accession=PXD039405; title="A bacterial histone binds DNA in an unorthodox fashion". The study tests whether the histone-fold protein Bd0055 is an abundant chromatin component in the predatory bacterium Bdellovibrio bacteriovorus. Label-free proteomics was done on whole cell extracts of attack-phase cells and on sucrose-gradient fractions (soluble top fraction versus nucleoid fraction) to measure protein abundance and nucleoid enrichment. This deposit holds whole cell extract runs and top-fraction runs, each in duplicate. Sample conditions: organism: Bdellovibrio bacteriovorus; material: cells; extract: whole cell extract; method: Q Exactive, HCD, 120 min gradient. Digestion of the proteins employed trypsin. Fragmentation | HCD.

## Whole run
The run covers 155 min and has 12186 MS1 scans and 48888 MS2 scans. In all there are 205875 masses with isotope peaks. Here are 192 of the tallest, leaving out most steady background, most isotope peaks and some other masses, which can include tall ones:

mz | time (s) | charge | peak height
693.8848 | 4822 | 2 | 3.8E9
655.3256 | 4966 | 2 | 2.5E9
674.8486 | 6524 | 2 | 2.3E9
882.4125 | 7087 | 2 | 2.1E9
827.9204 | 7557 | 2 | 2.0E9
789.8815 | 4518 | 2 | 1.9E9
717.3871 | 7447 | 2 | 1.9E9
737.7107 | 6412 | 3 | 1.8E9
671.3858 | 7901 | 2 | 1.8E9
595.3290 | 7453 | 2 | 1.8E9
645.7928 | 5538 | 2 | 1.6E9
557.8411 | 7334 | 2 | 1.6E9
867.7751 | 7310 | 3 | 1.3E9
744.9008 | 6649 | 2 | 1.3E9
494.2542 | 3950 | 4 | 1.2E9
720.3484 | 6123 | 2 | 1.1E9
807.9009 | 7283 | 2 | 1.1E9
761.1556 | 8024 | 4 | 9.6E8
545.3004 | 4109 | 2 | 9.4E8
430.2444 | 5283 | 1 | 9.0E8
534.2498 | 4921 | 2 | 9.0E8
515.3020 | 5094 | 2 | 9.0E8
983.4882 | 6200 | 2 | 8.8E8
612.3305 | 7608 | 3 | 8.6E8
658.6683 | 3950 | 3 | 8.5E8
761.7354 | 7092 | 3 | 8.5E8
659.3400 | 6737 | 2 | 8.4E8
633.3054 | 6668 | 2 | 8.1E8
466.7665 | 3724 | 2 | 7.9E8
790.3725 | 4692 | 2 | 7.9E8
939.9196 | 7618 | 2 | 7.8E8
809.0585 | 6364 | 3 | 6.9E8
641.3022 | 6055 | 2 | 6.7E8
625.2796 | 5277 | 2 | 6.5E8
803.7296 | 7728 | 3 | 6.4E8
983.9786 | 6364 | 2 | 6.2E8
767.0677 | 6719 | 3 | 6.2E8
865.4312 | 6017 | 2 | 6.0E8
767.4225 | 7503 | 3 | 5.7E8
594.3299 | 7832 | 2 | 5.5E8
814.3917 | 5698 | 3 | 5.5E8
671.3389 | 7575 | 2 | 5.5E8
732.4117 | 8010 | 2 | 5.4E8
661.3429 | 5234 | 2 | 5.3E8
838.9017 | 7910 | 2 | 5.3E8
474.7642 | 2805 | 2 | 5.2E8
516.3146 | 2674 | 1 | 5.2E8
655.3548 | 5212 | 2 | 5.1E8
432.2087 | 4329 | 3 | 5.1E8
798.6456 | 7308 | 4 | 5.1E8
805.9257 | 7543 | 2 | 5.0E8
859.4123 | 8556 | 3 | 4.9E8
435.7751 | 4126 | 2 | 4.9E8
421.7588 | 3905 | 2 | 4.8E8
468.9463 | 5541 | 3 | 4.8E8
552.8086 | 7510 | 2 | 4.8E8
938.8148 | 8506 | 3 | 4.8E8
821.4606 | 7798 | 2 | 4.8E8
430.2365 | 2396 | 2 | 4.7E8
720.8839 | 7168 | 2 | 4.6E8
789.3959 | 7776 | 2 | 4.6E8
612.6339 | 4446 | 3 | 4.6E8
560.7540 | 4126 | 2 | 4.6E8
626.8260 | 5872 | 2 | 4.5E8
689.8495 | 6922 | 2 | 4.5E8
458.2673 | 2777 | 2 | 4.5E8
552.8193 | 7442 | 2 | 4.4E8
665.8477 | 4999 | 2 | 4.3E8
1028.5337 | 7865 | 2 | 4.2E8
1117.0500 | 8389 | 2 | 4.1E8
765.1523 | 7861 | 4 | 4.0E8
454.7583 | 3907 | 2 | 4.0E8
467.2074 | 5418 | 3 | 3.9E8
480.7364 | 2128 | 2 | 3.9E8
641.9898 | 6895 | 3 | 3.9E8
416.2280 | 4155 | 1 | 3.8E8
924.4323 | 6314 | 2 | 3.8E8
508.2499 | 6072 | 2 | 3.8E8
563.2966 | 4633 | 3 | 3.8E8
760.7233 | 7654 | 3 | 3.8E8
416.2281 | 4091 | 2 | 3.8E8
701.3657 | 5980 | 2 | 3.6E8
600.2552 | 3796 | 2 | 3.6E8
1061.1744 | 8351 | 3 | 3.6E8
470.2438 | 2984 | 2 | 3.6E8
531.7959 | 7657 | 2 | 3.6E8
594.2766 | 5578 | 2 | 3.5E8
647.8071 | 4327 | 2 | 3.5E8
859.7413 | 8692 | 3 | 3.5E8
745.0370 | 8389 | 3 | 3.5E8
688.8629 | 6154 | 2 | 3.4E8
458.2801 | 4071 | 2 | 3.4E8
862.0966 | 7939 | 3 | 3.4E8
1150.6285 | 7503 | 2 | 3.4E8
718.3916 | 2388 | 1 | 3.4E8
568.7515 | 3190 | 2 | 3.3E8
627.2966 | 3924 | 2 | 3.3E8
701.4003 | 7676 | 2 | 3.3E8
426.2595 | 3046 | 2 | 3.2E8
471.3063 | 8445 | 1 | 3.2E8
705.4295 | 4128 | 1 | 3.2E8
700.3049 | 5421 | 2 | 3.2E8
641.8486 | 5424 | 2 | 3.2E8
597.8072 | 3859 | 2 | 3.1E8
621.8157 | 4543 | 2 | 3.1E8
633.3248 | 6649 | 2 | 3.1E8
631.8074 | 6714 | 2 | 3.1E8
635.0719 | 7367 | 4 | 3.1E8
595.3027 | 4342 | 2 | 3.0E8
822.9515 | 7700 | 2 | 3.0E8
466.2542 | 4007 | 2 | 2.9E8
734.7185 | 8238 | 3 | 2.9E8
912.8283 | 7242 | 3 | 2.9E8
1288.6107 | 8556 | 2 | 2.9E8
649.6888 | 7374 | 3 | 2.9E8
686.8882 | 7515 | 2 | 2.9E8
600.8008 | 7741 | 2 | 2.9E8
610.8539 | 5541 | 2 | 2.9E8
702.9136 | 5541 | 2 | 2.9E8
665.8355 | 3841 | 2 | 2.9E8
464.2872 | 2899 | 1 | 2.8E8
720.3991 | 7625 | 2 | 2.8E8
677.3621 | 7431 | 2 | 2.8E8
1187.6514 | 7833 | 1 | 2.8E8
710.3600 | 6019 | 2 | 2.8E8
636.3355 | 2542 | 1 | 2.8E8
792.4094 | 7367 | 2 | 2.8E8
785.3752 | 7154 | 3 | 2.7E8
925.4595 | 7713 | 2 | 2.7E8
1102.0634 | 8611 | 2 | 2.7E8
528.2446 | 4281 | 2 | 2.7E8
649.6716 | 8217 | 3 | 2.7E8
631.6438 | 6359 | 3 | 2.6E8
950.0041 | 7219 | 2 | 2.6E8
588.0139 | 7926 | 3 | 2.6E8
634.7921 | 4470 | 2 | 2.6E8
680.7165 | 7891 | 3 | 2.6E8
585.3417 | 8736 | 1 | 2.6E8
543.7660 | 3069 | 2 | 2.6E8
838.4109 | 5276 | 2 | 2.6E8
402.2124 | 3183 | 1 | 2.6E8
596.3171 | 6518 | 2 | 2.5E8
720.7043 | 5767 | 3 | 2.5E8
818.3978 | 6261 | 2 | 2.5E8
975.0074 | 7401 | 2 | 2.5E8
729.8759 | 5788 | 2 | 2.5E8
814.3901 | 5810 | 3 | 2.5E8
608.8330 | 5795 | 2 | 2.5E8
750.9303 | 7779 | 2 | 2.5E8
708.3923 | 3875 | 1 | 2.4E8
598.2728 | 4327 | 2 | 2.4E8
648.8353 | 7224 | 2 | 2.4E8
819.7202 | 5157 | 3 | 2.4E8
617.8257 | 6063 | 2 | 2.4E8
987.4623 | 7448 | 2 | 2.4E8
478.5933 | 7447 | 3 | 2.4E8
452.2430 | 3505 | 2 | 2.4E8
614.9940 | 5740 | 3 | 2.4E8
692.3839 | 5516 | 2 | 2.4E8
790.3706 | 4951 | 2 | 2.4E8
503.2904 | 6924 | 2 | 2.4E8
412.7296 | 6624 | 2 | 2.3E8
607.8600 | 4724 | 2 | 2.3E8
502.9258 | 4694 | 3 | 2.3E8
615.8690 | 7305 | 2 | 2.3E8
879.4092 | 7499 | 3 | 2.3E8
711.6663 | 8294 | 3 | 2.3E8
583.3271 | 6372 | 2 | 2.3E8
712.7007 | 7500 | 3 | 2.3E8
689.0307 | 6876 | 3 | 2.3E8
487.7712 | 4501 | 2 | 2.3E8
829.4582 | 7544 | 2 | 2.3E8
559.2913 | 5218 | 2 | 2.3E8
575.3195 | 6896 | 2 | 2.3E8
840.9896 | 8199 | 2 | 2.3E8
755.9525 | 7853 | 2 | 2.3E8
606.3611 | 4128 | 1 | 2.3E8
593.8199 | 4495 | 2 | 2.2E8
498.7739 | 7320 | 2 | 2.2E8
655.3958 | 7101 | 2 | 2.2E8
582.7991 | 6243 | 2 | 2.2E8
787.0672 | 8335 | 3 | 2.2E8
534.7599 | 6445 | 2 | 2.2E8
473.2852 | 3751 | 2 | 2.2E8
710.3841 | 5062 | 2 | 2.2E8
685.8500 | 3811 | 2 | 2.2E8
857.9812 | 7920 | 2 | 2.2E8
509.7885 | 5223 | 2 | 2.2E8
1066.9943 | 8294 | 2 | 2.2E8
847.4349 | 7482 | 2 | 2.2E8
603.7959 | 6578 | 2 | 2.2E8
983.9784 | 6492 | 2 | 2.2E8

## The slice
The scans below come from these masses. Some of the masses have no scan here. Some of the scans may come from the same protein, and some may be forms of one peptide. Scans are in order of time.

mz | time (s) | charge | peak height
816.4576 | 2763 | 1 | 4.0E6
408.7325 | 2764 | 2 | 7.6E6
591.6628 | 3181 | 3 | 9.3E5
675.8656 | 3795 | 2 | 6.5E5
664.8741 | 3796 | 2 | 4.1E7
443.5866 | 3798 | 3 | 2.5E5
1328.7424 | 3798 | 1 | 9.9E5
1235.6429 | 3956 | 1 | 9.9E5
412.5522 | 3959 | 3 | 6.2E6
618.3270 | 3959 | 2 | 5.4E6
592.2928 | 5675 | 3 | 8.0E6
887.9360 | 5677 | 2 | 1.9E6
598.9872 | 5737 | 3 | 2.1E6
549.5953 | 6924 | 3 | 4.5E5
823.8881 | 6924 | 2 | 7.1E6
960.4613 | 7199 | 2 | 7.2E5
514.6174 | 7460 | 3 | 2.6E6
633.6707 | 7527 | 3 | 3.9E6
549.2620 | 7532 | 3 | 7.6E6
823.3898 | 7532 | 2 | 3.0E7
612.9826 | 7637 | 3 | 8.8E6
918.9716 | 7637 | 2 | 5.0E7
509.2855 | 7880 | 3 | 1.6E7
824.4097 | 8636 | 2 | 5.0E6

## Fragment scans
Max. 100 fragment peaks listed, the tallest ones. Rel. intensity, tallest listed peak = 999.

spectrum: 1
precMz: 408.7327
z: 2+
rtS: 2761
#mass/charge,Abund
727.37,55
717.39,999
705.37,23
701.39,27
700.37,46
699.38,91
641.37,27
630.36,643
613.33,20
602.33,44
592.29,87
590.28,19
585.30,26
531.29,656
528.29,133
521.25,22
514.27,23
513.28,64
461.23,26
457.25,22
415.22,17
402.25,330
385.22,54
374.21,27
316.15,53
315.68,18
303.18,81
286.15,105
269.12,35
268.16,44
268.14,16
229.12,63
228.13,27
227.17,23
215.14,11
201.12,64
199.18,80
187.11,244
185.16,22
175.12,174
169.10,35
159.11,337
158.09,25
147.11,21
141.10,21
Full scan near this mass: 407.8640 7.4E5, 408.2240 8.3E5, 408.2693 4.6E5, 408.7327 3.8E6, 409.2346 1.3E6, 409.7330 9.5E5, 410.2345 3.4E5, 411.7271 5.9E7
Top candidate: VSVEVQR (prob. 0.99)
From: DNA gyrase subunit B (gyrB, Q6MRR8)
Fragment ions: 158.09 -> y1-NH3 | 159.11 -> a2 | 169.10 -> b2-H2O | 175.12 -> y1 | 187.11 -> b2 | 201.12 -> internal-VE-CO | 228.13 -> internal-VQ | 229.12 -> internal-VE | 268.16 -> b3-H2O | 286.15 -> y2-NH3 | 303.18 -> y2 | 315.68 -> y5++ | 316.15 -> internal-SVE | 385.22 -> y3-NH3 | 402.25 -> y3 | 415.22 -> b4 | 513.28 -> y4-H2O | 531.29 -> y4 | 613.33 -> y5-NH3 | 630.36 -> y5 | 699.38 -> y6-H2O | 717.39 -> y6

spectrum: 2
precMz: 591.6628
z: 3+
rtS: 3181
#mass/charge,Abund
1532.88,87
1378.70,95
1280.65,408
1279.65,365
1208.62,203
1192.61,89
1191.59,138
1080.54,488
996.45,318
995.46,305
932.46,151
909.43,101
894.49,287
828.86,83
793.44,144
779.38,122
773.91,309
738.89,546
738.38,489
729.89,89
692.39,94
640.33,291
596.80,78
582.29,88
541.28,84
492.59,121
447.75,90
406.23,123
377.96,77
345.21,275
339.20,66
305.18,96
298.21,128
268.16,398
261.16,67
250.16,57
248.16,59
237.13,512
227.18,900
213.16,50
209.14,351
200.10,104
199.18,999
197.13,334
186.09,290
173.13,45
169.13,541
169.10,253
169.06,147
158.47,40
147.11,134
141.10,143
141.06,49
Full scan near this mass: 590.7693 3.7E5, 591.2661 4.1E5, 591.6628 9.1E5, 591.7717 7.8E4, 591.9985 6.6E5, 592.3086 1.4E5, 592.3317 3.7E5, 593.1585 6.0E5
Top candidate: ILAPVAQGETTTK[Carbamidomethyl]TGTK (prob. 0.75)
From: DNA gyrase subunit B (gyrB, Q6MRR8), if the peptide is right
Fragment ions: 141.10 -> internal-AP-CO | 147.11 -> y1 | 169.10 -> internal-AP | 169.13 -> internal-PV-CO | 186.09 -> internal-QG | 197.13 -> internal-PV | 199.18 -> a2 | 200.10 -> internal-AQ | 227.18 -> b2 | 248.16 -> y2 | 268.16 -> internal-APV | 298.21 -> b3 | 305.18 -> y3 | 339.20 -> internal-APVA | 406.23 -> y4 | 447.75 -> y8++ | 492.59 -> y14+++ | 640.33 -> y12++ | 692.39 -> y6 | 729.89 -> y14-NH3++ | 738.38 -> y14++ | 738.89 -> y14++ 13C | 773.91 -> y15++ | 793.44 -> y7 | 894.49 -> y8 | 1080.54 -> y10 | 1191.59 -> y11-NH3 | 1208.62 -> y11 | 1279.65 -> y12 | 1280.65 -> y12 13C | 1378.70 -> y13

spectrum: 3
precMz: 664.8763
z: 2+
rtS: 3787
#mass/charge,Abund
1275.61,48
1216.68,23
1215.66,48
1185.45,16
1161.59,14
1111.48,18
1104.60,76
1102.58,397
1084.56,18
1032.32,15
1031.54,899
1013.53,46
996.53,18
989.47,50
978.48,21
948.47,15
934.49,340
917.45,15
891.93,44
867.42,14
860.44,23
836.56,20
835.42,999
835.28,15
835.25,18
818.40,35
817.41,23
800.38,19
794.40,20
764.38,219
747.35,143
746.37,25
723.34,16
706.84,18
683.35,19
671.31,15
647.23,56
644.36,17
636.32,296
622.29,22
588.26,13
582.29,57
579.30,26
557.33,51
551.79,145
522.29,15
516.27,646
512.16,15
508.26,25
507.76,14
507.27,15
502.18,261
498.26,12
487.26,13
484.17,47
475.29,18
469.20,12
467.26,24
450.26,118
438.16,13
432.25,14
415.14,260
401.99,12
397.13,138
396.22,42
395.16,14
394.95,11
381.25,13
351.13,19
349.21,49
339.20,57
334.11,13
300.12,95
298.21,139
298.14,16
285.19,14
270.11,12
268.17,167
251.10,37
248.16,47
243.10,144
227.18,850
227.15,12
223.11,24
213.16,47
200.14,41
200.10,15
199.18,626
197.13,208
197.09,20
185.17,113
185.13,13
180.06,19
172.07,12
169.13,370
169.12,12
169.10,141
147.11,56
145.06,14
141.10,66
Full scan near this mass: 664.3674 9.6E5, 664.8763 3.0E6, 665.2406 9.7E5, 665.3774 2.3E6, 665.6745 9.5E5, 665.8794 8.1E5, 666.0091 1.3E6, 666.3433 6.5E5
Top candidate: ILAPVAQGETTTK (prob. 0.99)
From: DNA gyrase subunit B (gyrB, Q6MRR8)
Fragment ions: 141.10 -> internal-AP-CO | 147.11 -> y1 | 169.10 -> internal-AP | 169.13 -> internal-PV-CO | 185.13 -> internal-LA | 197.13 -> internal-PV | 199.18 -> a2 | 200.10 -> internal-AQ | 227.18 -> b2 | 248.16 -> y2 | 268.17 -> internal-APV | 298.21 -> b3 | 339.20 -> internal-APVA | 349.21 -> y3 | 381.25 -> internal-LAPV | 396.22 -> internal-PVAQ | 432.25 -> y4-H2O | 450.26 -> y4 | 507.27 -> y10-H2O++ | 507.76 -> y10-NH3++ | 516.27 -> y10++ | 551.79 -> y11++ | 579.30 -> y5 | 582.29 -> internal-PVAQGE | 636.32 -> y6 | 746.37 -> y7-H2O | 747.35 -> y7-NH3 | 764.38 -> y7 | 817.41 -> y8-H2O | 835.42 -> y8 | 934.49 -> y9 | 1013.53 -> y10-H2O | 1031.54 -> y10 | 1084.56 -> y11-H2O | 1102.58 -> y11 | 1215.66 -> y12
Probably mixed in: VLIEQHNTAESESPEAIK, 3+, precursor 665.67. Ions: 213.16 -> b2 | 557.33 -> y5 | 644.36 -> y6 | 860.44 -> y8 | 1275.61 -> y12

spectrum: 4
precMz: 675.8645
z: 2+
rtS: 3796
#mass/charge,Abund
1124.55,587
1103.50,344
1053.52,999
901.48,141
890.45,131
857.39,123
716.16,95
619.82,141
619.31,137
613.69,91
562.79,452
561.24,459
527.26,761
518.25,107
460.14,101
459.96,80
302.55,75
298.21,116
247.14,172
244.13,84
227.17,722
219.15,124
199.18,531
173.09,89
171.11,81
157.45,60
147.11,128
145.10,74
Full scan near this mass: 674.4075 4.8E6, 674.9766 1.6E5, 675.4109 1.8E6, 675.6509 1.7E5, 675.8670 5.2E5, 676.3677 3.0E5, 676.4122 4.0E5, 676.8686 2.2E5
Relative to scan 3, the neutral mass is about 21.98 Da heavier. Recurring here: scan 3's b2, b3 and y1. Moved by the same mass, divided by the ion's charge: scan 3's y8 to 857.39, y10 to 1053.52, y10++ to 527.26, y11 to 1124.55, y11++ to 562.79.
Top candidate: ILAPVAQGETTTK plus a sodium ion in place of a proton (+21.982 Da), site not determined (prob. 0.90)
From: DNA gyrase subunit B (gyrB, Q6MRR8)
Fragment ions: 147.11 -> y1 | 171.11 -> internal-VA | 199.18 -> a2 | 227.17 -> b2 | 298.21 -> b3 | 527.26 -> y10++ | 562.79 -> y11++ | 619.31 -> y12++ | 857.39 -> y8 | 901.48 -> b9 | 1053.52 -> y10 | 1124.55 -> y11

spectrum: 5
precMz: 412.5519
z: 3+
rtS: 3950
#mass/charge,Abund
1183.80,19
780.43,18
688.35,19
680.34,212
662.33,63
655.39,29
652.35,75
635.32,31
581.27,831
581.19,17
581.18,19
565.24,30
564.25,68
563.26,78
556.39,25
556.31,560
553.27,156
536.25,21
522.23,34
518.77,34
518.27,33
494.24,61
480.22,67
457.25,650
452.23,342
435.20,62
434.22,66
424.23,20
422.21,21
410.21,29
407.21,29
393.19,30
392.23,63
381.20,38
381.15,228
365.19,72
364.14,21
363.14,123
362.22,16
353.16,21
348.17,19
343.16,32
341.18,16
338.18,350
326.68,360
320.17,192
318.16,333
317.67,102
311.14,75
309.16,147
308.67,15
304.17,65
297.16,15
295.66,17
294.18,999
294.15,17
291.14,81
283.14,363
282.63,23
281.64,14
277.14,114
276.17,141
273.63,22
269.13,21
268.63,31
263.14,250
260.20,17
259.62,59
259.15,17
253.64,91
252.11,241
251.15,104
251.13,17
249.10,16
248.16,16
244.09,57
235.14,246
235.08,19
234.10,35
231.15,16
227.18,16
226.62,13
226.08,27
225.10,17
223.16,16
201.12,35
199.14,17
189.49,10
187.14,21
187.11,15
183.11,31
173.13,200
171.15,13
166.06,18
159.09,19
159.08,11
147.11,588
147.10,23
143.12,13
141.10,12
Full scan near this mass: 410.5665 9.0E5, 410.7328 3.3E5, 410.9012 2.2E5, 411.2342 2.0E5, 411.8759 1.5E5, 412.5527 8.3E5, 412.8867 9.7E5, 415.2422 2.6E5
Top candidate: SLHNEVVYFK (prob. 0.99)
From: DNA gyrase subunit B (gyrB, Q6MRR8)
Fragment ions: 147.11 -> y1 | 171.15 -> internal-VV-CO | 173.13 -> a2 | 183.11 -> b2-H2O | 199.14 -> internal-VV | 201.12 -> b2 | 223.16 -> internal-LH-CO | 226.08 -> internal-NE-H2O | 226.62 -> b4++ | 235.14 -> internal-VY-CO | 244.09 -> internal-NE | 251.15 -> internal-LH | 252.11 -> internal-HN | 263.14 -> internal-VY | 276.17 -> y2-H2O | 282.63 -> b5-NH3++ | 283.14 -> internal-YF-CO | 291.14 -> b5++ | 294.18 -> y2 | 311.14 -> internal-YF | 320.17 -> b3-H2O | 338.18 -> b3 | 343.16 -> internal-NEV | 363.14 -> internal-HNE-H2O | 365.19 -> internal-LHN | 381.15 -> internal-HNE | 381.20 -> b7-H2O++ | 410.21 -> internal-VYF | 424.23 -> a4 | 434.22 -> b4-H2O | 435.20 -> b4-NH3 | 452.23 -> b4 | 457.25 -> y3 | 480.22 -> internal-HNEV | 494.24 -> internal-LHNE | 518.27 -> y8++ | 518.77 -> y8++ 13C | 553.27 -> a5 | 556.31 -> y4 | 563.26 -> b5-H2O | 581.27 -> b5 | 655.39 -> y5 | 662.33 -> b6-H2O | 680.34 -> b6

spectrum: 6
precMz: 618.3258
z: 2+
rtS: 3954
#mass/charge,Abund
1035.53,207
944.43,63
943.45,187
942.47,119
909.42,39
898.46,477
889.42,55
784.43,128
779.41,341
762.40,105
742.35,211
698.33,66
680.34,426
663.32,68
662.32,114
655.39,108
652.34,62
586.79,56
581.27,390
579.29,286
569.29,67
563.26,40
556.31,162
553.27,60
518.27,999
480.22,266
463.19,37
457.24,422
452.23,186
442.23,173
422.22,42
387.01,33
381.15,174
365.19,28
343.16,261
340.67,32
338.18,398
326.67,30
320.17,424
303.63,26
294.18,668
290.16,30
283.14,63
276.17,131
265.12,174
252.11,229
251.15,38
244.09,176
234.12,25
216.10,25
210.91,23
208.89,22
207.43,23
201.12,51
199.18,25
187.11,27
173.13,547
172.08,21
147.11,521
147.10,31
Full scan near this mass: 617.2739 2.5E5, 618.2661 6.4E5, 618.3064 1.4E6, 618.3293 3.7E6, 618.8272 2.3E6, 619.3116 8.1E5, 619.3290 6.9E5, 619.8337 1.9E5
The same neutral mass as scan 5, in a different charge state and at about the same time. Recurring here: scan 5's b5, b6, y1, y2, y3, y4, y5 and y8++.
Top candidate: SLHNEVVYFK (prob. 0.99)
From: DNA gyrase subunit B (gyrB, Q6MRR8)
Fragment ions: 147.11 -> y1 | 173.13 -> a2 | 201.12 -> b2 | 216.10 -> internal-NE-CO | 244.09 -> internal-NE | 251.15 -> internal-LH | 252.11 -> internal-HN | 276.17 -> y2-H2O | 294.18 -> y2 | 320.17 -> b3-H2O | 338.18 -> b3 | 340.67 -> b6++ | 343.16 -> internal-NEV | 365.19 -> internal-LHN | 381.15 -> internal-HNE | 442.23 -> internal-NEVV | 452.23 -> b4 | 457.24 -> y3 | 480.22 -> internal-HNEV | 518.27 -> y8++ | 553.27 -> a5 | 556.31 -> y4 | 563.26 -> b5-H2O | 581.27 -> b5 | 652.34 -> a6 | 655.39 -> y5 | 662.32 -> b6-H2O | 663.32 -> b6-NH3 | 680.34 -> b6 | 779.41 -> b7 | 784.43 -> y6 | 898.46 -> y7 | 942.47 -> b8 | 1035.53 -> y8

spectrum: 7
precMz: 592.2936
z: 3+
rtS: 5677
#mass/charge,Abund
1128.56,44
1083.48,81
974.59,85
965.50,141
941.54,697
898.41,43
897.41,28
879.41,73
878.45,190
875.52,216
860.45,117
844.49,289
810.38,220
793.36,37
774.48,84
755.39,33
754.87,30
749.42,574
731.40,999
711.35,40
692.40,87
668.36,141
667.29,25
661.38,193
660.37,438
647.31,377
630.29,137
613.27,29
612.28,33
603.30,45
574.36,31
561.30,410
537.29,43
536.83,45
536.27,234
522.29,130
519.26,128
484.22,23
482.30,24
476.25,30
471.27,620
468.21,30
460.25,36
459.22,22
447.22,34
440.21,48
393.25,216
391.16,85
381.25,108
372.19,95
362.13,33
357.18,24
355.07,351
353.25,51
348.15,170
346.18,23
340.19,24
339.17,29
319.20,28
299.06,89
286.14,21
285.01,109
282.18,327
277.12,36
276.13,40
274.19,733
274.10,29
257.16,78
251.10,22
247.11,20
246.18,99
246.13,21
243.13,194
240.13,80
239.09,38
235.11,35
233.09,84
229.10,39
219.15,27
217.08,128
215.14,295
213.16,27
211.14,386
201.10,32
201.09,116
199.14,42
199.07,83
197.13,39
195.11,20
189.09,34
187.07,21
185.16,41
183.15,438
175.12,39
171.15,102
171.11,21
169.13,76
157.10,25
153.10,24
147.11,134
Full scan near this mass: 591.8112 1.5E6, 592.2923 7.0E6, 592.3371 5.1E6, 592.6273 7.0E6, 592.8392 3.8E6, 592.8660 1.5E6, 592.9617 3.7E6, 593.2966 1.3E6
Top candidate: KQDFQYSEGVAEFVK (prob. 0.99)
From: DNA gyrase subunit B (gyrB, Q6MRR8)
Fragment ions: 147.11 -> y1 | 197.13 -> y3++ | 240.13 -> b2-NH3 | 246.18 -> y2 | 257.16 -> b2 | 274.10 -> internal-SEG | 286.14 -> internal-EGV | 348.15 -> internal-AEF | 357.18 -> internal-EGVA | 372.19 -> b3 | 391.16 -> internal-QDF | 393.25 -> y3 | 440.21 -> b7-H2O++ | 447.22 -> internal-VAEF | 519.26 -> b4 | 522.29 -> y4 | 630.29 -> b5-NH3 | 647.31 -> b5 | 692.40 -> y6 | 731.40 -> y7-H2O | 749.42 -> y7 | 793.36 -> b6-NH3 | 810.38 -> b6 | 860.45 -> y8-H2O | 878.45 -> y8 | 879.41 -> b7-H2O | 897.41 -> b7 | 965.50 -> y9 | 1083.48 -> b9 | 1128.56 -> y10
Probably mixed in: LEPLAVTADVR, 2+, precursor 592.34. Ions: 175.12 -> y1 | 243.13 -> b2 | 274.19 -> y2 | 340.19 -> b3 | 460.25 -> y4 | 561.30 -> y5 | 660.37 -> y6 | 844.49 -> y8 | 941.54 -> y9

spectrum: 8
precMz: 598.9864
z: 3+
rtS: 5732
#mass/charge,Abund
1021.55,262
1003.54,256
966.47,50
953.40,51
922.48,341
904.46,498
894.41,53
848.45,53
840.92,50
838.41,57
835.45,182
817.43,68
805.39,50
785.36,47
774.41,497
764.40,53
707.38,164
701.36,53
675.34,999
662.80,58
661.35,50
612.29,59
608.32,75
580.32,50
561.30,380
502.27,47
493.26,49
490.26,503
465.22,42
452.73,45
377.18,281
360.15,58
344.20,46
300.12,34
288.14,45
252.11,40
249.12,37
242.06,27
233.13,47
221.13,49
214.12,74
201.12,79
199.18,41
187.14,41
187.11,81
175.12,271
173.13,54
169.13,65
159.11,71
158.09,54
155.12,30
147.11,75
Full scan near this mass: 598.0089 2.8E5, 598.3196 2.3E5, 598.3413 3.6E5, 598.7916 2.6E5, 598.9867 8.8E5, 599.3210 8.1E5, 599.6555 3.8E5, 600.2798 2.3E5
Top candidate: VSGGLHGVGASVVNALSDR (prob. 0.99)
From: DNA gyrase subunit B (gyrB, Q6MRR8)
Fragment ions: 158.09 -> y1-NH3 | 159.11 -> a2 | 173.13 -> internal-LS-CO | 175.12 -> y1 | 187.11 -> b2 | 201.12 -> internal-LS | 214.12 -> internal-VN | 360.15 -> y3-NH3 | 377.18 -> y3 | 452.73 -> b11-H2O++ | 490.26 -> y4 | 502.27 -> b12-H2O++ | 561.30 -> y5 | 580.32 -> a7 | 608.32 -> b7 | 675.34 -> y6 | 707.38 -> b8 | 764.40 -> b9 | 774.41 -> y7 | 817.43 -> b10-H2O | 835.45 -> b10 | 848.45 -> y18++ | 904.46 -> b11-H2O | 922.48 -> b11 | 1003.54 -> b12-H2O | 1021.55 -> b12

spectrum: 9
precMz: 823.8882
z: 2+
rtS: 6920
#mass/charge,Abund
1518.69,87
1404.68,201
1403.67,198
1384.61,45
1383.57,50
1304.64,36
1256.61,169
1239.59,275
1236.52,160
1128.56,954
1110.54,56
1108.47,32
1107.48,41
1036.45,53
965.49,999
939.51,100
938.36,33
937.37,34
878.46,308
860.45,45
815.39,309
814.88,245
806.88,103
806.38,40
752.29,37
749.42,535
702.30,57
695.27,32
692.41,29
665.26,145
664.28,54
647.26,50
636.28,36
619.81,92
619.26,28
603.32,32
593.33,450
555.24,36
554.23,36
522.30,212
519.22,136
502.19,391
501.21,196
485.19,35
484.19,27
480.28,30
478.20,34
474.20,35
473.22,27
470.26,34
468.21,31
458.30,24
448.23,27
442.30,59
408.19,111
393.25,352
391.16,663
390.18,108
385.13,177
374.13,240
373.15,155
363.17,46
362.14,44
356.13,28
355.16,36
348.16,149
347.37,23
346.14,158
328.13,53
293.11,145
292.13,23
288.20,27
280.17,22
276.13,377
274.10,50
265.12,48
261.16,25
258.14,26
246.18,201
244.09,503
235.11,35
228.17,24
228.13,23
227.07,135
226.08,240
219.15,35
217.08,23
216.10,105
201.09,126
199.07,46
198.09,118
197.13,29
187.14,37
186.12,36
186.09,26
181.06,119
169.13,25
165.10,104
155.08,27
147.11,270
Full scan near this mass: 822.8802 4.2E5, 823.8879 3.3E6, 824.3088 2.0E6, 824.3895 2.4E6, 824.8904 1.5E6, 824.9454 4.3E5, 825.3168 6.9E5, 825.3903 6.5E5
Against scan 7, this peptide measures about 128.10 Da lighter. Recurring here: that scan's y1, y2, y3, y4, y7, y8, y9 and y10. Shifted by that mass: scan 7's b3 to 244.09 (b2 here), b4 to 391.16 (b3 here), b5 to 519.22 (b4 here).
Top candidate: QDFQYSEGVAEFVK (prob. 0.99)
From: DNA gyrase subunit B (gyrB, Q6MRR8)
Fragment ions: 147.11 -> y1 | 199.07 -> internal-SE-H2O | 201.09 -> internal-AE | 216.10 -> a2 | 217.08 -> internal-SE | 226.08 -> b2-H2O | 227.07 -> b2-NH3 | 228.13 -> internal-GVA | 228.17 -> y2-H2O | 244.09 -> b2 | 246.18 -> y2 | 274.10 -> internal-SEG | 276.13 -> internal-FQ | 292.13 -> internal-QY | 348.16 -> internal-AEF | 363.17 -> a3 | 373.15 -> b3-H2O | 374.13 -> b3-NH3 | 391.16 -> b3 | 393.25 -> y3 | 501.21 -> b4-H2O | 502.19 -> b4-NH3 | 519.22 -> b4 | 522.30 -> y4 | 593.33 -> y5 | 619.81 -> y11-H2O++ | 664.28 -> b5-H2O | 665.26 -> b5-NH3 | 749.42 -> y7 | 752.29 -> b6-NH3 | 814.88 -> p-H2O++ | 815.39 -> p-H2O++ 13C | 860.45 -> y8-H2O | 878.46 -> y8 | 937.37 -> b8-H2O | 938.36 -> b8-NH3 | 965.49 -> y9 | 1107.48 -> b10-H2O | 1110.54 -> y10-H2O | 1128.56 -> y10 | 1236.52 -> b11-H2O | 1239.59 -> y11-NH3 | 1256.61 -> y11 | 1403.67 -> y12 | 1404.68 -> y12 13C

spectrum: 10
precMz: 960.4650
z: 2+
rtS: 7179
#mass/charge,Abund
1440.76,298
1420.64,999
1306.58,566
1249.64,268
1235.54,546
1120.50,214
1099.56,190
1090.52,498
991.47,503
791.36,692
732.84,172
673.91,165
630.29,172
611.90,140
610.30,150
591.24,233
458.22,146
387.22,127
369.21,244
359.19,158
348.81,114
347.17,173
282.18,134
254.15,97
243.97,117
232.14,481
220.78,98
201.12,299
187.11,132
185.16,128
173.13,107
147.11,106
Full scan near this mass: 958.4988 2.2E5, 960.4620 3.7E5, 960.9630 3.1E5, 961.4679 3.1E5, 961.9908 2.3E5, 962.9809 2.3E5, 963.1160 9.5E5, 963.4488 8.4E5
Top candidate: ISVSINADESITVEDDGR (prob. 0.99)
From: DNA gyrase subunit B (gyrB, Q6MRR8)
Fragment ions: 173.13 -> a2 | 187.11 -> internal-SV | 201.12 -> b2 | 232.14 -> y2 | 282.18 -> b3-H2O | 347.17 -> y3 | 369.21 -> b4-H2O | 387.22 -> b4 | 591.24 -> y5 | 791.36 -> y7 | 991.47 -> y9 | 1235.54 -> y11 | 1306.58 -> y12 | 1420.64 -> y13

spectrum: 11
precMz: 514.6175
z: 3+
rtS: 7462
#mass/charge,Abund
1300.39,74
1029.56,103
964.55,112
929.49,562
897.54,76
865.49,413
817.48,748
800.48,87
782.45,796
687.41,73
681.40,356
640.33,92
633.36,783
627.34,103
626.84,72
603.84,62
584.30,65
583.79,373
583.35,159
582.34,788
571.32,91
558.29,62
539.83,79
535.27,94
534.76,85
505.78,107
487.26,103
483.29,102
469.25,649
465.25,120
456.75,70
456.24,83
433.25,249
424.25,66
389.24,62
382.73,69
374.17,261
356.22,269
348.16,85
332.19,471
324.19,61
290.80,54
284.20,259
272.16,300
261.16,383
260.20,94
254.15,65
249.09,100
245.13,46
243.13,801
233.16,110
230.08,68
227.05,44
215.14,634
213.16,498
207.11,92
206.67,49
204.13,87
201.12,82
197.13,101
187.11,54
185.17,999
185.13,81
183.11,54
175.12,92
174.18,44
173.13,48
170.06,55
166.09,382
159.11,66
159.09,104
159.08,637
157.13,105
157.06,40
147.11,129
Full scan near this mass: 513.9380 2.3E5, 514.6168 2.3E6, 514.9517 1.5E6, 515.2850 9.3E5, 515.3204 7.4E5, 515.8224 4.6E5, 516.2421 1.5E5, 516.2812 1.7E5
Top candidate: SALEIVM[Oxidation]TVLHAGGK (prob. 0.50) or SALELVM[Oxidation]TVLHAGGK (prob. 0.50)
I/L variants: identical fragment masses.
From: DNA gyrase subunit B (gyrB, Q6MRR8)
Fragment ions for the first candidate: 147.11 -> y1 | 159.08 -> b2 | 187.11 -> y2-NH3 | 204.13 -> y2 | 254.15 -> b3-H2O | 261.16 -> y3 | 272.16 -> b3 | 332.19 -> y4 | 348.16 -> internal-VM[Oxidation]T | 356.22 -> internal-LEI | 382.73 -> y8-H2O++ | 433.25 -> y9-CH4SO++ | 456.24 -> y9-H2O++ | 465.25 -> y9++ | 469.25 -> y5 | 505.78 -> y10-H2O++ | 571.32 -> y11++ | 582.34 -> y6 | 626.84 -> y12-H2O++ | 627.34 -> y12-NH3++ | 681.40 -> y7 | 782.45 -> y8 | 865.49 -> y9-CH4SO | 929.49 -> y9 | 964.55 -> y10-CH4SO

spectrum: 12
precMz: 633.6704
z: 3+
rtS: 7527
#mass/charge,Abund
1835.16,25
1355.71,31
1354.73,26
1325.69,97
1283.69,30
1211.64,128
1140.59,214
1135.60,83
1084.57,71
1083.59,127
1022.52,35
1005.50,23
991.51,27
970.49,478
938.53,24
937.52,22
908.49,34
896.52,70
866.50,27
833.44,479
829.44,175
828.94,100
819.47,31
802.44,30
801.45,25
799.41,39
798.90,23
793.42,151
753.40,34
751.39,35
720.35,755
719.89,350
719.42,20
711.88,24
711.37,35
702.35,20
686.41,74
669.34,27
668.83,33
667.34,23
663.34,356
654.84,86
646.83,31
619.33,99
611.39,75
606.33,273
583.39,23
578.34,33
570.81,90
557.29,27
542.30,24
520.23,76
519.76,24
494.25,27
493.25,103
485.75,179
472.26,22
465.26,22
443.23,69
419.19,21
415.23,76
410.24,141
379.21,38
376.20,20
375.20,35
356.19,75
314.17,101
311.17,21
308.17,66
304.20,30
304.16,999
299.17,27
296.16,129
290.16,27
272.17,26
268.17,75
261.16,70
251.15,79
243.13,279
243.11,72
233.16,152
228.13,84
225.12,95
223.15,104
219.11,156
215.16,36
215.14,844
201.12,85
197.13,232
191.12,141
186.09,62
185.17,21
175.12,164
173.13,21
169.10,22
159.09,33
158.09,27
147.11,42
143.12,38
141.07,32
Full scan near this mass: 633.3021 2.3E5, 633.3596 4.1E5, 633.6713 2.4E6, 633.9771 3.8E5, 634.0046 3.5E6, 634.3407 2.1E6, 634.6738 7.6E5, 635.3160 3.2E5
Top candidate: ELAFLNAGLHISLTDER (prob. 0.99)
From: DNA gyrase subunit B (gyrB, Q6MRR8)
Fragment ions: 158.09 -> y1-NH3 | 173.13 -> internal-IS-CO | 175.12 -> y1 | 186.09 -> internal-NA | 191.12 -> internal-AF-CO | 201.12 -> internal-IS | 215.14 -> a2 | 219.11 -> internal-AF | 223.15 -> internal-LH-CO | 225.12 -> b2-H2O | 228.13 -> internal-LN | 233.16 -> internal-FL-CO | 243.11 -> internal-NAG | 243.13 -> b2 | 251.15 -> internal-LH | 261.16 -> internal-FL | 296.16 -> b3-H2O | 299.17 -> internal-LNA | 304.16 -> y2 | 308.17 -> internal-GLH | 314.17 -> b3 | 356.19 -> internal-LNAG | 375.20 -> internal-FLN | 379.21 -> internal-AGLH | 419.19 -> y3 | 443.23 -> b4-H2O | 485.75 -> y8++ | 520.23 -> y4 | 542.30 -> y9++ | 570.81 -> y10++ | 606.33 -> y11++ | 654.84 -> y12-NH3++ | 663.34 -> y12++ | 702.35 -> y6-H2O | 711.37 -> y13-NH3++ | 719.89 -> y13++ | 720.35 -> y6 | 793.42 -> y14++ | 799.41 -> b8-NH3 | 828.94 -> y15++ | 829.44 -> y15++ 13C | 833.44 -> y7 | 970.49 -> y8 | 1083.59 -> y9 | 1140.59 -> y10 | 1211.64 -> y11 | 1325.69 -> y12

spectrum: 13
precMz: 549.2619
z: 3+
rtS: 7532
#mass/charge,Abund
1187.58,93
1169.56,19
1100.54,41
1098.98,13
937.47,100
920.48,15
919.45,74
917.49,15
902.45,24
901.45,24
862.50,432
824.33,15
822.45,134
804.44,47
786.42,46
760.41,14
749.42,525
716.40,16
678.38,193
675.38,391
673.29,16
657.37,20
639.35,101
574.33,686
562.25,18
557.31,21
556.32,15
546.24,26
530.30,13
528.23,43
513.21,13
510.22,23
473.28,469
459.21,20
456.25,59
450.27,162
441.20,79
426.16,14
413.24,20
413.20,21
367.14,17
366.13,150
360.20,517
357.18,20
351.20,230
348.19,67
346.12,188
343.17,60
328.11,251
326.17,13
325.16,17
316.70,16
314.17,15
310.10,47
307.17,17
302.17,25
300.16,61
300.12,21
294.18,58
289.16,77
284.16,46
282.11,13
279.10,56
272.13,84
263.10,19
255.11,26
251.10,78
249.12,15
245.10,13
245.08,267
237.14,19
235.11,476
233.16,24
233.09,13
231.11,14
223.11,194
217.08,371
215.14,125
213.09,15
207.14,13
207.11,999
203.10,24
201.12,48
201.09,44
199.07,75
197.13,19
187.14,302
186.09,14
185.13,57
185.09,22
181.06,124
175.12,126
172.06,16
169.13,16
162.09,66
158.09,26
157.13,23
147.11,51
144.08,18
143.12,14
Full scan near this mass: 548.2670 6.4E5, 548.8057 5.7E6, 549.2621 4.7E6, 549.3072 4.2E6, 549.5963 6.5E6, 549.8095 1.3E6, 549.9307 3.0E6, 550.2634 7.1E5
Top candidate: DETLSYDFTTLANR (prob. 0.99)
From: DNA gyrase subunit B (gyrB, Q6MRR8)
Fragment ions: 157.13 -> internal-LA-CO | 158.09 -> y1-NH3 | 175.12 -> y1 | 185.09 -> internal-TT-H2O | 185.13 -> internal-LA | 186.09 -> internal-AN | 187.14 -> internal-TL-CO | 197.13 -> internal-TL-H2O | 201.12 -> internal-LS | 203.10 -> internal-TT | 215.14 -> internal-TL | 217.08 -> a2 | 223.11 -> internal-SY-CO | 231.11 -> internal-FT-H2O | 233.09 -> internal-SY-H2O | 235.11 -> internal-DF-CO | 237.14 -> y4++ | 245.08 -> b2 | 249.12 -> internal-FT | 251.10 -> internal-SY | 263.10 -> internal-DF | 272.13 -> y2-NH3 | 279.10 -> internal-YD | 284.16 -> internal-TLS-H2O | 289.16 -> y2 | 302.17 -> internal-TLS | 328.11 -> b3-H2O | 343.17 -> y3-NH3 | 346.12 -> b3 | 360.20 -> y3 | 366.13 -> internal-SYD | 426.16 -> internal-YDF | 441.20 -> b4-H2O | 456.25 -> y4-NH3 | 459.21 -> b4 | 473.28 -> y4 | 528.23 -> b5-H2O | 546.24 -> b5 | 556.32 -> y5-H2O | 557.31 -> y5-NH3 | 574.33 -> y5 | 657.37 -> y6-H2O | 675.38 -> y6 | 804.44 -> y7-H2O | 822.45 -> y7 | 824.33 -> b7 | 919.45 -> y8-H2O | 937.47 -> y8 | 1100.54 -> y9 | 1169.56 -> y10-H2O | 1187.58 -> y10

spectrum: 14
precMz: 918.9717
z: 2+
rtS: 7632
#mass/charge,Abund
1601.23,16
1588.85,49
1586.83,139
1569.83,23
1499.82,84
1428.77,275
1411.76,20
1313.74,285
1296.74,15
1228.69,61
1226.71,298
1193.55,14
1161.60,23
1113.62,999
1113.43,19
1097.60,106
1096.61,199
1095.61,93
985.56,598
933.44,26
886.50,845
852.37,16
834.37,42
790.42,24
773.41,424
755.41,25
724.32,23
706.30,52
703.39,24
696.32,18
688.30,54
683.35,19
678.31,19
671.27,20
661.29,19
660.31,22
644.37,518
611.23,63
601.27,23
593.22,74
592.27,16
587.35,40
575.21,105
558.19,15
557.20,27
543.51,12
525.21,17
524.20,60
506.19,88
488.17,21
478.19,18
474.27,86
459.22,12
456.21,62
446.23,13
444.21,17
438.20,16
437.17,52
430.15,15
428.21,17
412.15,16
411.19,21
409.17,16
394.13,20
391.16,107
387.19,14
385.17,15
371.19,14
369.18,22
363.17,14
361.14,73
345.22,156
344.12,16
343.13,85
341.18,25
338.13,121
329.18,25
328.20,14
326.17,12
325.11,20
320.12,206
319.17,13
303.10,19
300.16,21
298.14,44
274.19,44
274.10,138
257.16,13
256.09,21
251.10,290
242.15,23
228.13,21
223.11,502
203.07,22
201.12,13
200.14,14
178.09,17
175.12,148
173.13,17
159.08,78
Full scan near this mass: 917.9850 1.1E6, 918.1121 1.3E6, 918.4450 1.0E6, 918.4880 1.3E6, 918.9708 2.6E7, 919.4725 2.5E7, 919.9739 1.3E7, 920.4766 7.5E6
Top candidate: SYSADSIQVLEGLEAVR (prob. 0.99)
From: DNA gyrase subunit B (gyrB, Q6MRR8)
Fragment ions: 159.08 -> internal-SA | 173.13 -> internal-SI-CO | 175.12 -> y1 | 200.14 -> internal-QV-CO | 201.12 -> internal-SI | 203.07 -> internal-DS | 223.11 -> a2 | 228.13 -> internal-QV | 242.15 -> internal-IQ | 251.10 -> b2 | 256.09 -> internal-SAD-H2O | 257.16 -> y2-NH3 | 274.10 -> internal-SAD | 274.19 -> y2 | 300.16 -> internal-LEG | 320.12 -> b3-H2O | 328.20 -> y3-NH3 | 329.18 -> internal-SIQ | 338.13 -> b3 | 345.22 -> y3 | 361.14 -> internal-SADS | 387.19 -> internal-ADSI | 391.16 -> b4-H2O | 409.17 -> b4 | 437.17 -> internal-YSAD | 444.21 -> internal-DSIQ | 474.27 -> y4 | 506.19 -> b5-H2O | 524.20 -> b5 | 587.35 -> y5 | 593.22 -> b6-H2O | 611.23 -> b6 | 644.37 -> y6 | 696.32 -> a7 | 706.30 -> b7-H2O | 724.32 -> b7 | 755.41 -> y7-H2O | 773.41 -> y7 | 834.37 -> b8-H2O | 852.37 -> b8 | 886.50 -> y8 | 933.44 -> b9-H2O | 985.56 -> y9 | 1095.61 -> y10-H2O | 1096.61 -> y10-NH3 | 1113.62 -> y10 | 1226.71 -> y11 | 1313.74 -> y12 | 1428.77 -> y13 | 1499.82 -> y14 | 1586.83 -> y15

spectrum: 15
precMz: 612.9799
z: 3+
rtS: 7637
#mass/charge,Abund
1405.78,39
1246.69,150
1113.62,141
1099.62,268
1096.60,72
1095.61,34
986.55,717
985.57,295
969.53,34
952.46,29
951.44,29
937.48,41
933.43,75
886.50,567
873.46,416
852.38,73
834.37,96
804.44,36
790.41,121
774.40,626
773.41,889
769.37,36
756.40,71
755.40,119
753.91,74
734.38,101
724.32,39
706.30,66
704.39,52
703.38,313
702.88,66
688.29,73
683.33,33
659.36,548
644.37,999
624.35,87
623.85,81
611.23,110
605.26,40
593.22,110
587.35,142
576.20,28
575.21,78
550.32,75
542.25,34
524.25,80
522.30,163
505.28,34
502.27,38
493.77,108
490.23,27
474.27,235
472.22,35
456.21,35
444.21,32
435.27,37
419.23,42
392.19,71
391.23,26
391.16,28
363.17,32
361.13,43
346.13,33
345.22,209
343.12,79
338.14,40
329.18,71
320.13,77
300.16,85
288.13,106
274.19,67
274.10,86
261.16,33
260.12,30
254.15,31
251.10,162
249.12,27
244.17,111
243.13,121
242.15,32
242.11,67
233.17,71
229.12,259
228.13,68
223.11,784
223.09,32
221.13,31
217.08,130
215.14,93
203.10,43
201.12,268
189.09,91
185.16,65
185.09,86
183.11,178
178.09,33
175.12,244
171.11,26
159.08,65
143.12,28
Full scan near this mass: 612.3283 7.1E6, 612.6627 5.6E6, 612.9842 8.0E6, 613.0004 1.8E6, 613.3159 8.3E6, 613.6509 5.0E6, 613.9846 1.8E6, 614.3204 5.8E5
The same neutral mass as scan 14, in a different charge state and at about the same time. The peaks in common include that scan's y3, y4, y5, y6, y7, y8, y9 and y10.
Top candidate: SYSADSIQVLEGLEAVR (prob. 0.90)
From: DNA gyrase subunit B (gyrB, Q6MRR8)
Fragment ions: 143.12 -> internal-GL-CO | 159.08 -> internal-SA | 171.11 -> internal-GL | 175.12 -> y1 | 183.11 -> internal-SI-H2O | 201.12 -> internal-SI | 215.14 -> internal-LE-CO | 223.11 -> a2 | 228.13 -> internal-QV | 242.15 -> internal-IQ | 243.13 -> internal-LE | 251.10 -> b2 | 274.10 -> internal-SAD | 274.19 -> y2 | 300.16 -> internal-LEG | 320.13 -> b3-H2O | 329.18 -> internal-SIQ | 338.14 -> b3 | 345.22 -> y3 | 361.13 -> internal-SADS | 391.16 -> b4-H2O | 444.21 -> internal-DSIQ | 474.27 -> y4 | 587.35 -> y5 | 593.22 -> b6-H2O | 611.23 -> b6 | 644.37 -> y6 | 706.30 -> b7-H2O | 724.32 -> b7 | 755.40 -> y7-H2O | 773.41 -> y7 | 834.37 -> b8-H2O | 852.38 -> b8 | 886.50 -> y8 | 933.43 -> b9-H2O | 951.44 -> b9 | 985.57 -> y9 | 1095.61 -> y10-H2O | 1096.60 -> y10-NH3 | 1113.62 -> y10
Probably mixed in: LDTTGTFILVDHSIFR, 3+, precursor 612.33. Ions: 229.12 -> b2 | 435.27 -> y3 | 522.30 -> y4 | 659.36 -> y5 | 873.46 -> y7 | 986.55 -> y8 | 1099.62 -> y9 | 1246.69 -> y10

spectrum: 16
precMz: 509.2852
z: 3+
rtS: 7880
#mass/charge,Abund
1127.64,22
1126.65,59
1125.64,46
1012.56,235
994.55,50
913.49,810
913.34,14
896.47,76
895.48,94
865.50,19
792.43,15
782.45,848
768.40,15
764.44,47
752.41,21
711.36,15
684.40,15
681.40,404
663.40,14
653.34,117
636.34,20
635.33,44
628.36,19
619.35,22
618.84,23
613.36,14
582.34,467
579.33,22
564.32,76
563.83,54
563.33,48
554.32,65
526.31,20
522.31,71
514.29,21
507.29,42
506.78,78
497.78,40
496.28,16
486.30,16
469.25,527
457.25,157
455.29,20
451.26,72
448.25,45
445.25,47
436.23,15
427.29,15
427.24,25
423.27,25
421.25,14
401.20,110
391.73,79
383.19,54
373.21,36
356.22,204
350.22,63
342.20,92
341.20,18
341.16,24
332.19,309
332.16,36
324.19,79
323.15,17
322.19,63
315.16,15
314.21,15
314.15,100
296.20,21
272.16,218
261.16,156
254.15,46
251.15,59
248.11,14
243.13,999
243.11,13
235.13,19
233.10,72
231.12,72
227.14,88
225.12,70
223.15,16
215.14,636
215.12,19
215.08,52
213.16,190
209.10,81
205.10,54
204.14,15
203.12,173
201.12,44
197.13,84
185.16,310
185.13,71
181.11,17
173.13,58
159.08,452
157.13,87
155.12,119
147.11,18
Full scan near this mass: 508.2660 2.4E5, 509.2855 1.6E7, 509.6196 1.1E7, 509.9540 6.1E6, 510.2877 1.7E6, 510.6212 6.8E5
Top candidate: SALEIVMTVLHAGGK (prob. 0.50) or SALELVMTVLHAGGK (prob. 0.50)
I/L variants: identical fragment masses.
From: DNA gyrase subunit B (gyrB, Q6MRR8)
Fragment ions for the first candidate: 147.11 -> y1 | 157.13 -> internal-AL-CO | 159.08 -> b2 | 173.13 -> internal-TV-CO | 181.11 -> internal-HA-CO | 185.13 -> internal-AL | 185.16 -> internal-IV-CO | 201.12 -> internal-TV | 203.12 -> internal-VM-CO | 204.14 -> y2 | 205.10 -> internal-MT-CO | 209.10 -> internal-HA | 213.16 -> internal-IV | 215.08 -> internal-MT-H2O | 215.14 -> internal-LE-CO | 223.15 -> internal-LH-CO | 225.12 -> internal-LE-H2O | 231.12 -> internal-VM | 233.10 -> internal-MT | 235.13 -> y5++ | 243.13 -> internal-LE | 251.15 -> internal-LH | 254.15 -> b3-H2O | 261.16 -> y3 | 272.16 -> b3 | 296.20 -> internal-TVL-H2O | 314.21 -> internal-TVL | 322.19 -> internal-LHA | 323.15 -> internal-HAGG | 324.19 -> internal-EIV-H2O | 332.16 -> internal-VMT | 332.19 -> y4 | 341.20 -> y7++ | 342.20 -> internal-EIV | 350.22 -> internal-VLH | 356.22 -> internal-LEI | 373.21 -> a4 | 383.19 -> b4-H2O | 391.73 -> y8++ | 401.20 -> b4 | 421.25 -> internal-VLHA | 445.25 -> internal-IVMT | 448.25 -> y9-H2O++ | 455.29 -> internal-LEIV | 457.25 -> y9++ | 469.25 -> y5 | 497.78 -> y10-H2O++ | 506.78 -> y10++ | 514.29 -> b5 | 554.32 -> y11-H2O++ | 563.33 -> y11++ | 563.83 -> y11++ 13C | 582.34 -> y6 | 613.36 -> b6 | 618.84 -> y12-H2O++ | 681.40 -> y7 | 764.44 -> y8-H2O | 782.45 -> y8 | 895.48 -> y9-H2O | 896.47 -> y9-NH3 | 913.49 -> y9 | 994.55 -> y10-H2O | 1012.56 -> y10 | 1125.64 -> y11

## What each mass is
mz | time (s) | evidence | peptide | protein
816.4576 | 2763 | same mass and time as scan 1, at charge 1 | VSVEVQR | gyrB
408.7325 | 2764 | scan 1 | VSVEVQR | gyrB
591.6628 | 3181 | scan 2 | ILAPVAQGETTTK[Carbamidomethyl]TGTK (uncertain) | gyrB, if the peptide is right
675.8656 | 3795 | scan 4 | ILAPVAQGETTTK with a sodium ion in place of a proton (+21.982 Da) (unlocalised) | gyrB
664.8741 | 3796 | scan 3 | ILAPVAQGETTTK | gyrB
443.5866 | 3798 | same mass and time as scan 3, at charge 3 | ILAPVAQGETTTK | gyrB
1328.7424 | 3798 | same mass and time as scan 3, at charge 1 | ILAPVAQGETTTK | gyrB
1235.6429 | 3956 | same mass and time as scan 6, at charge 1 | SLHNEVVYFK | gyrB
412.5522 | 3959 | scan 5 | SLHNEVVYFK | gyrB
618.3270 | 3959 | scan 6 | SLHNEVVYFK | gyrB
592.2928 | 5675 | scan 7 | KQDFQYSEGVAEFVK | gyrB
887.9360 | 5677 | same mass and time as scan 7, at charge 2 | KQDFQYSEGVAEFVK | gyrB
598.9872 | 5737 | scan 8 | VSGGLHGVGASVVNALSDR | gyrB
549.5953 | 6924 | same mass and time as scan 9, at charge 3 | QDFQYSEGVAEFVK | gyrB
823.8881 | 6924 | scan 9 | QDFQYSEGVAEFVK | gyrB
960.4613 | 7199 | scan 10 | ISVSINADESITVEDDGR | gyrB
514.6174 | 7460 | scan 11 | SALEIVM[Oxidation]TVLHAGGK (I or L uncertain) | gyrB
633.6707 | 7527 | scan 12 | ELAFLNAGLHISLTDER | gyrB
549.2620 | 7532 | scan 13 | DETLSYDFTTLANR | gyrB
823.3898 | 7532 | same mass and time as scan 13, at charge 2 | DETLSYDFTTLANR | gyrB
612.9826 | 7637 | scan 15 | SYSADSIQVLEGLEAVR | gyrB
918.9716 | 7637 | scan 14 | SYSADSIQVLEGLEAVR | gyrB
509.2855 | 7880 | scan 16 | SALEIVMTVLHAGGK (I or L uncertain) | gyrB
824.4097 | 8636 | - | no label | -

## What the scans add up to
- Scans 1, 3, 4, 5, 6, 7, 8, 9, 10, 11, 12, 13, 14, 15 and 16: 11 peptides of DNA gyrase subunit B (gyrB, Q6MRR8). These scans cover residues 8-24, 62-79, 92-106, 114-139, 153-165, 181-194, 197-213, 217-231 and 239-248 of its 806 residues. Scan 2 may belong here too.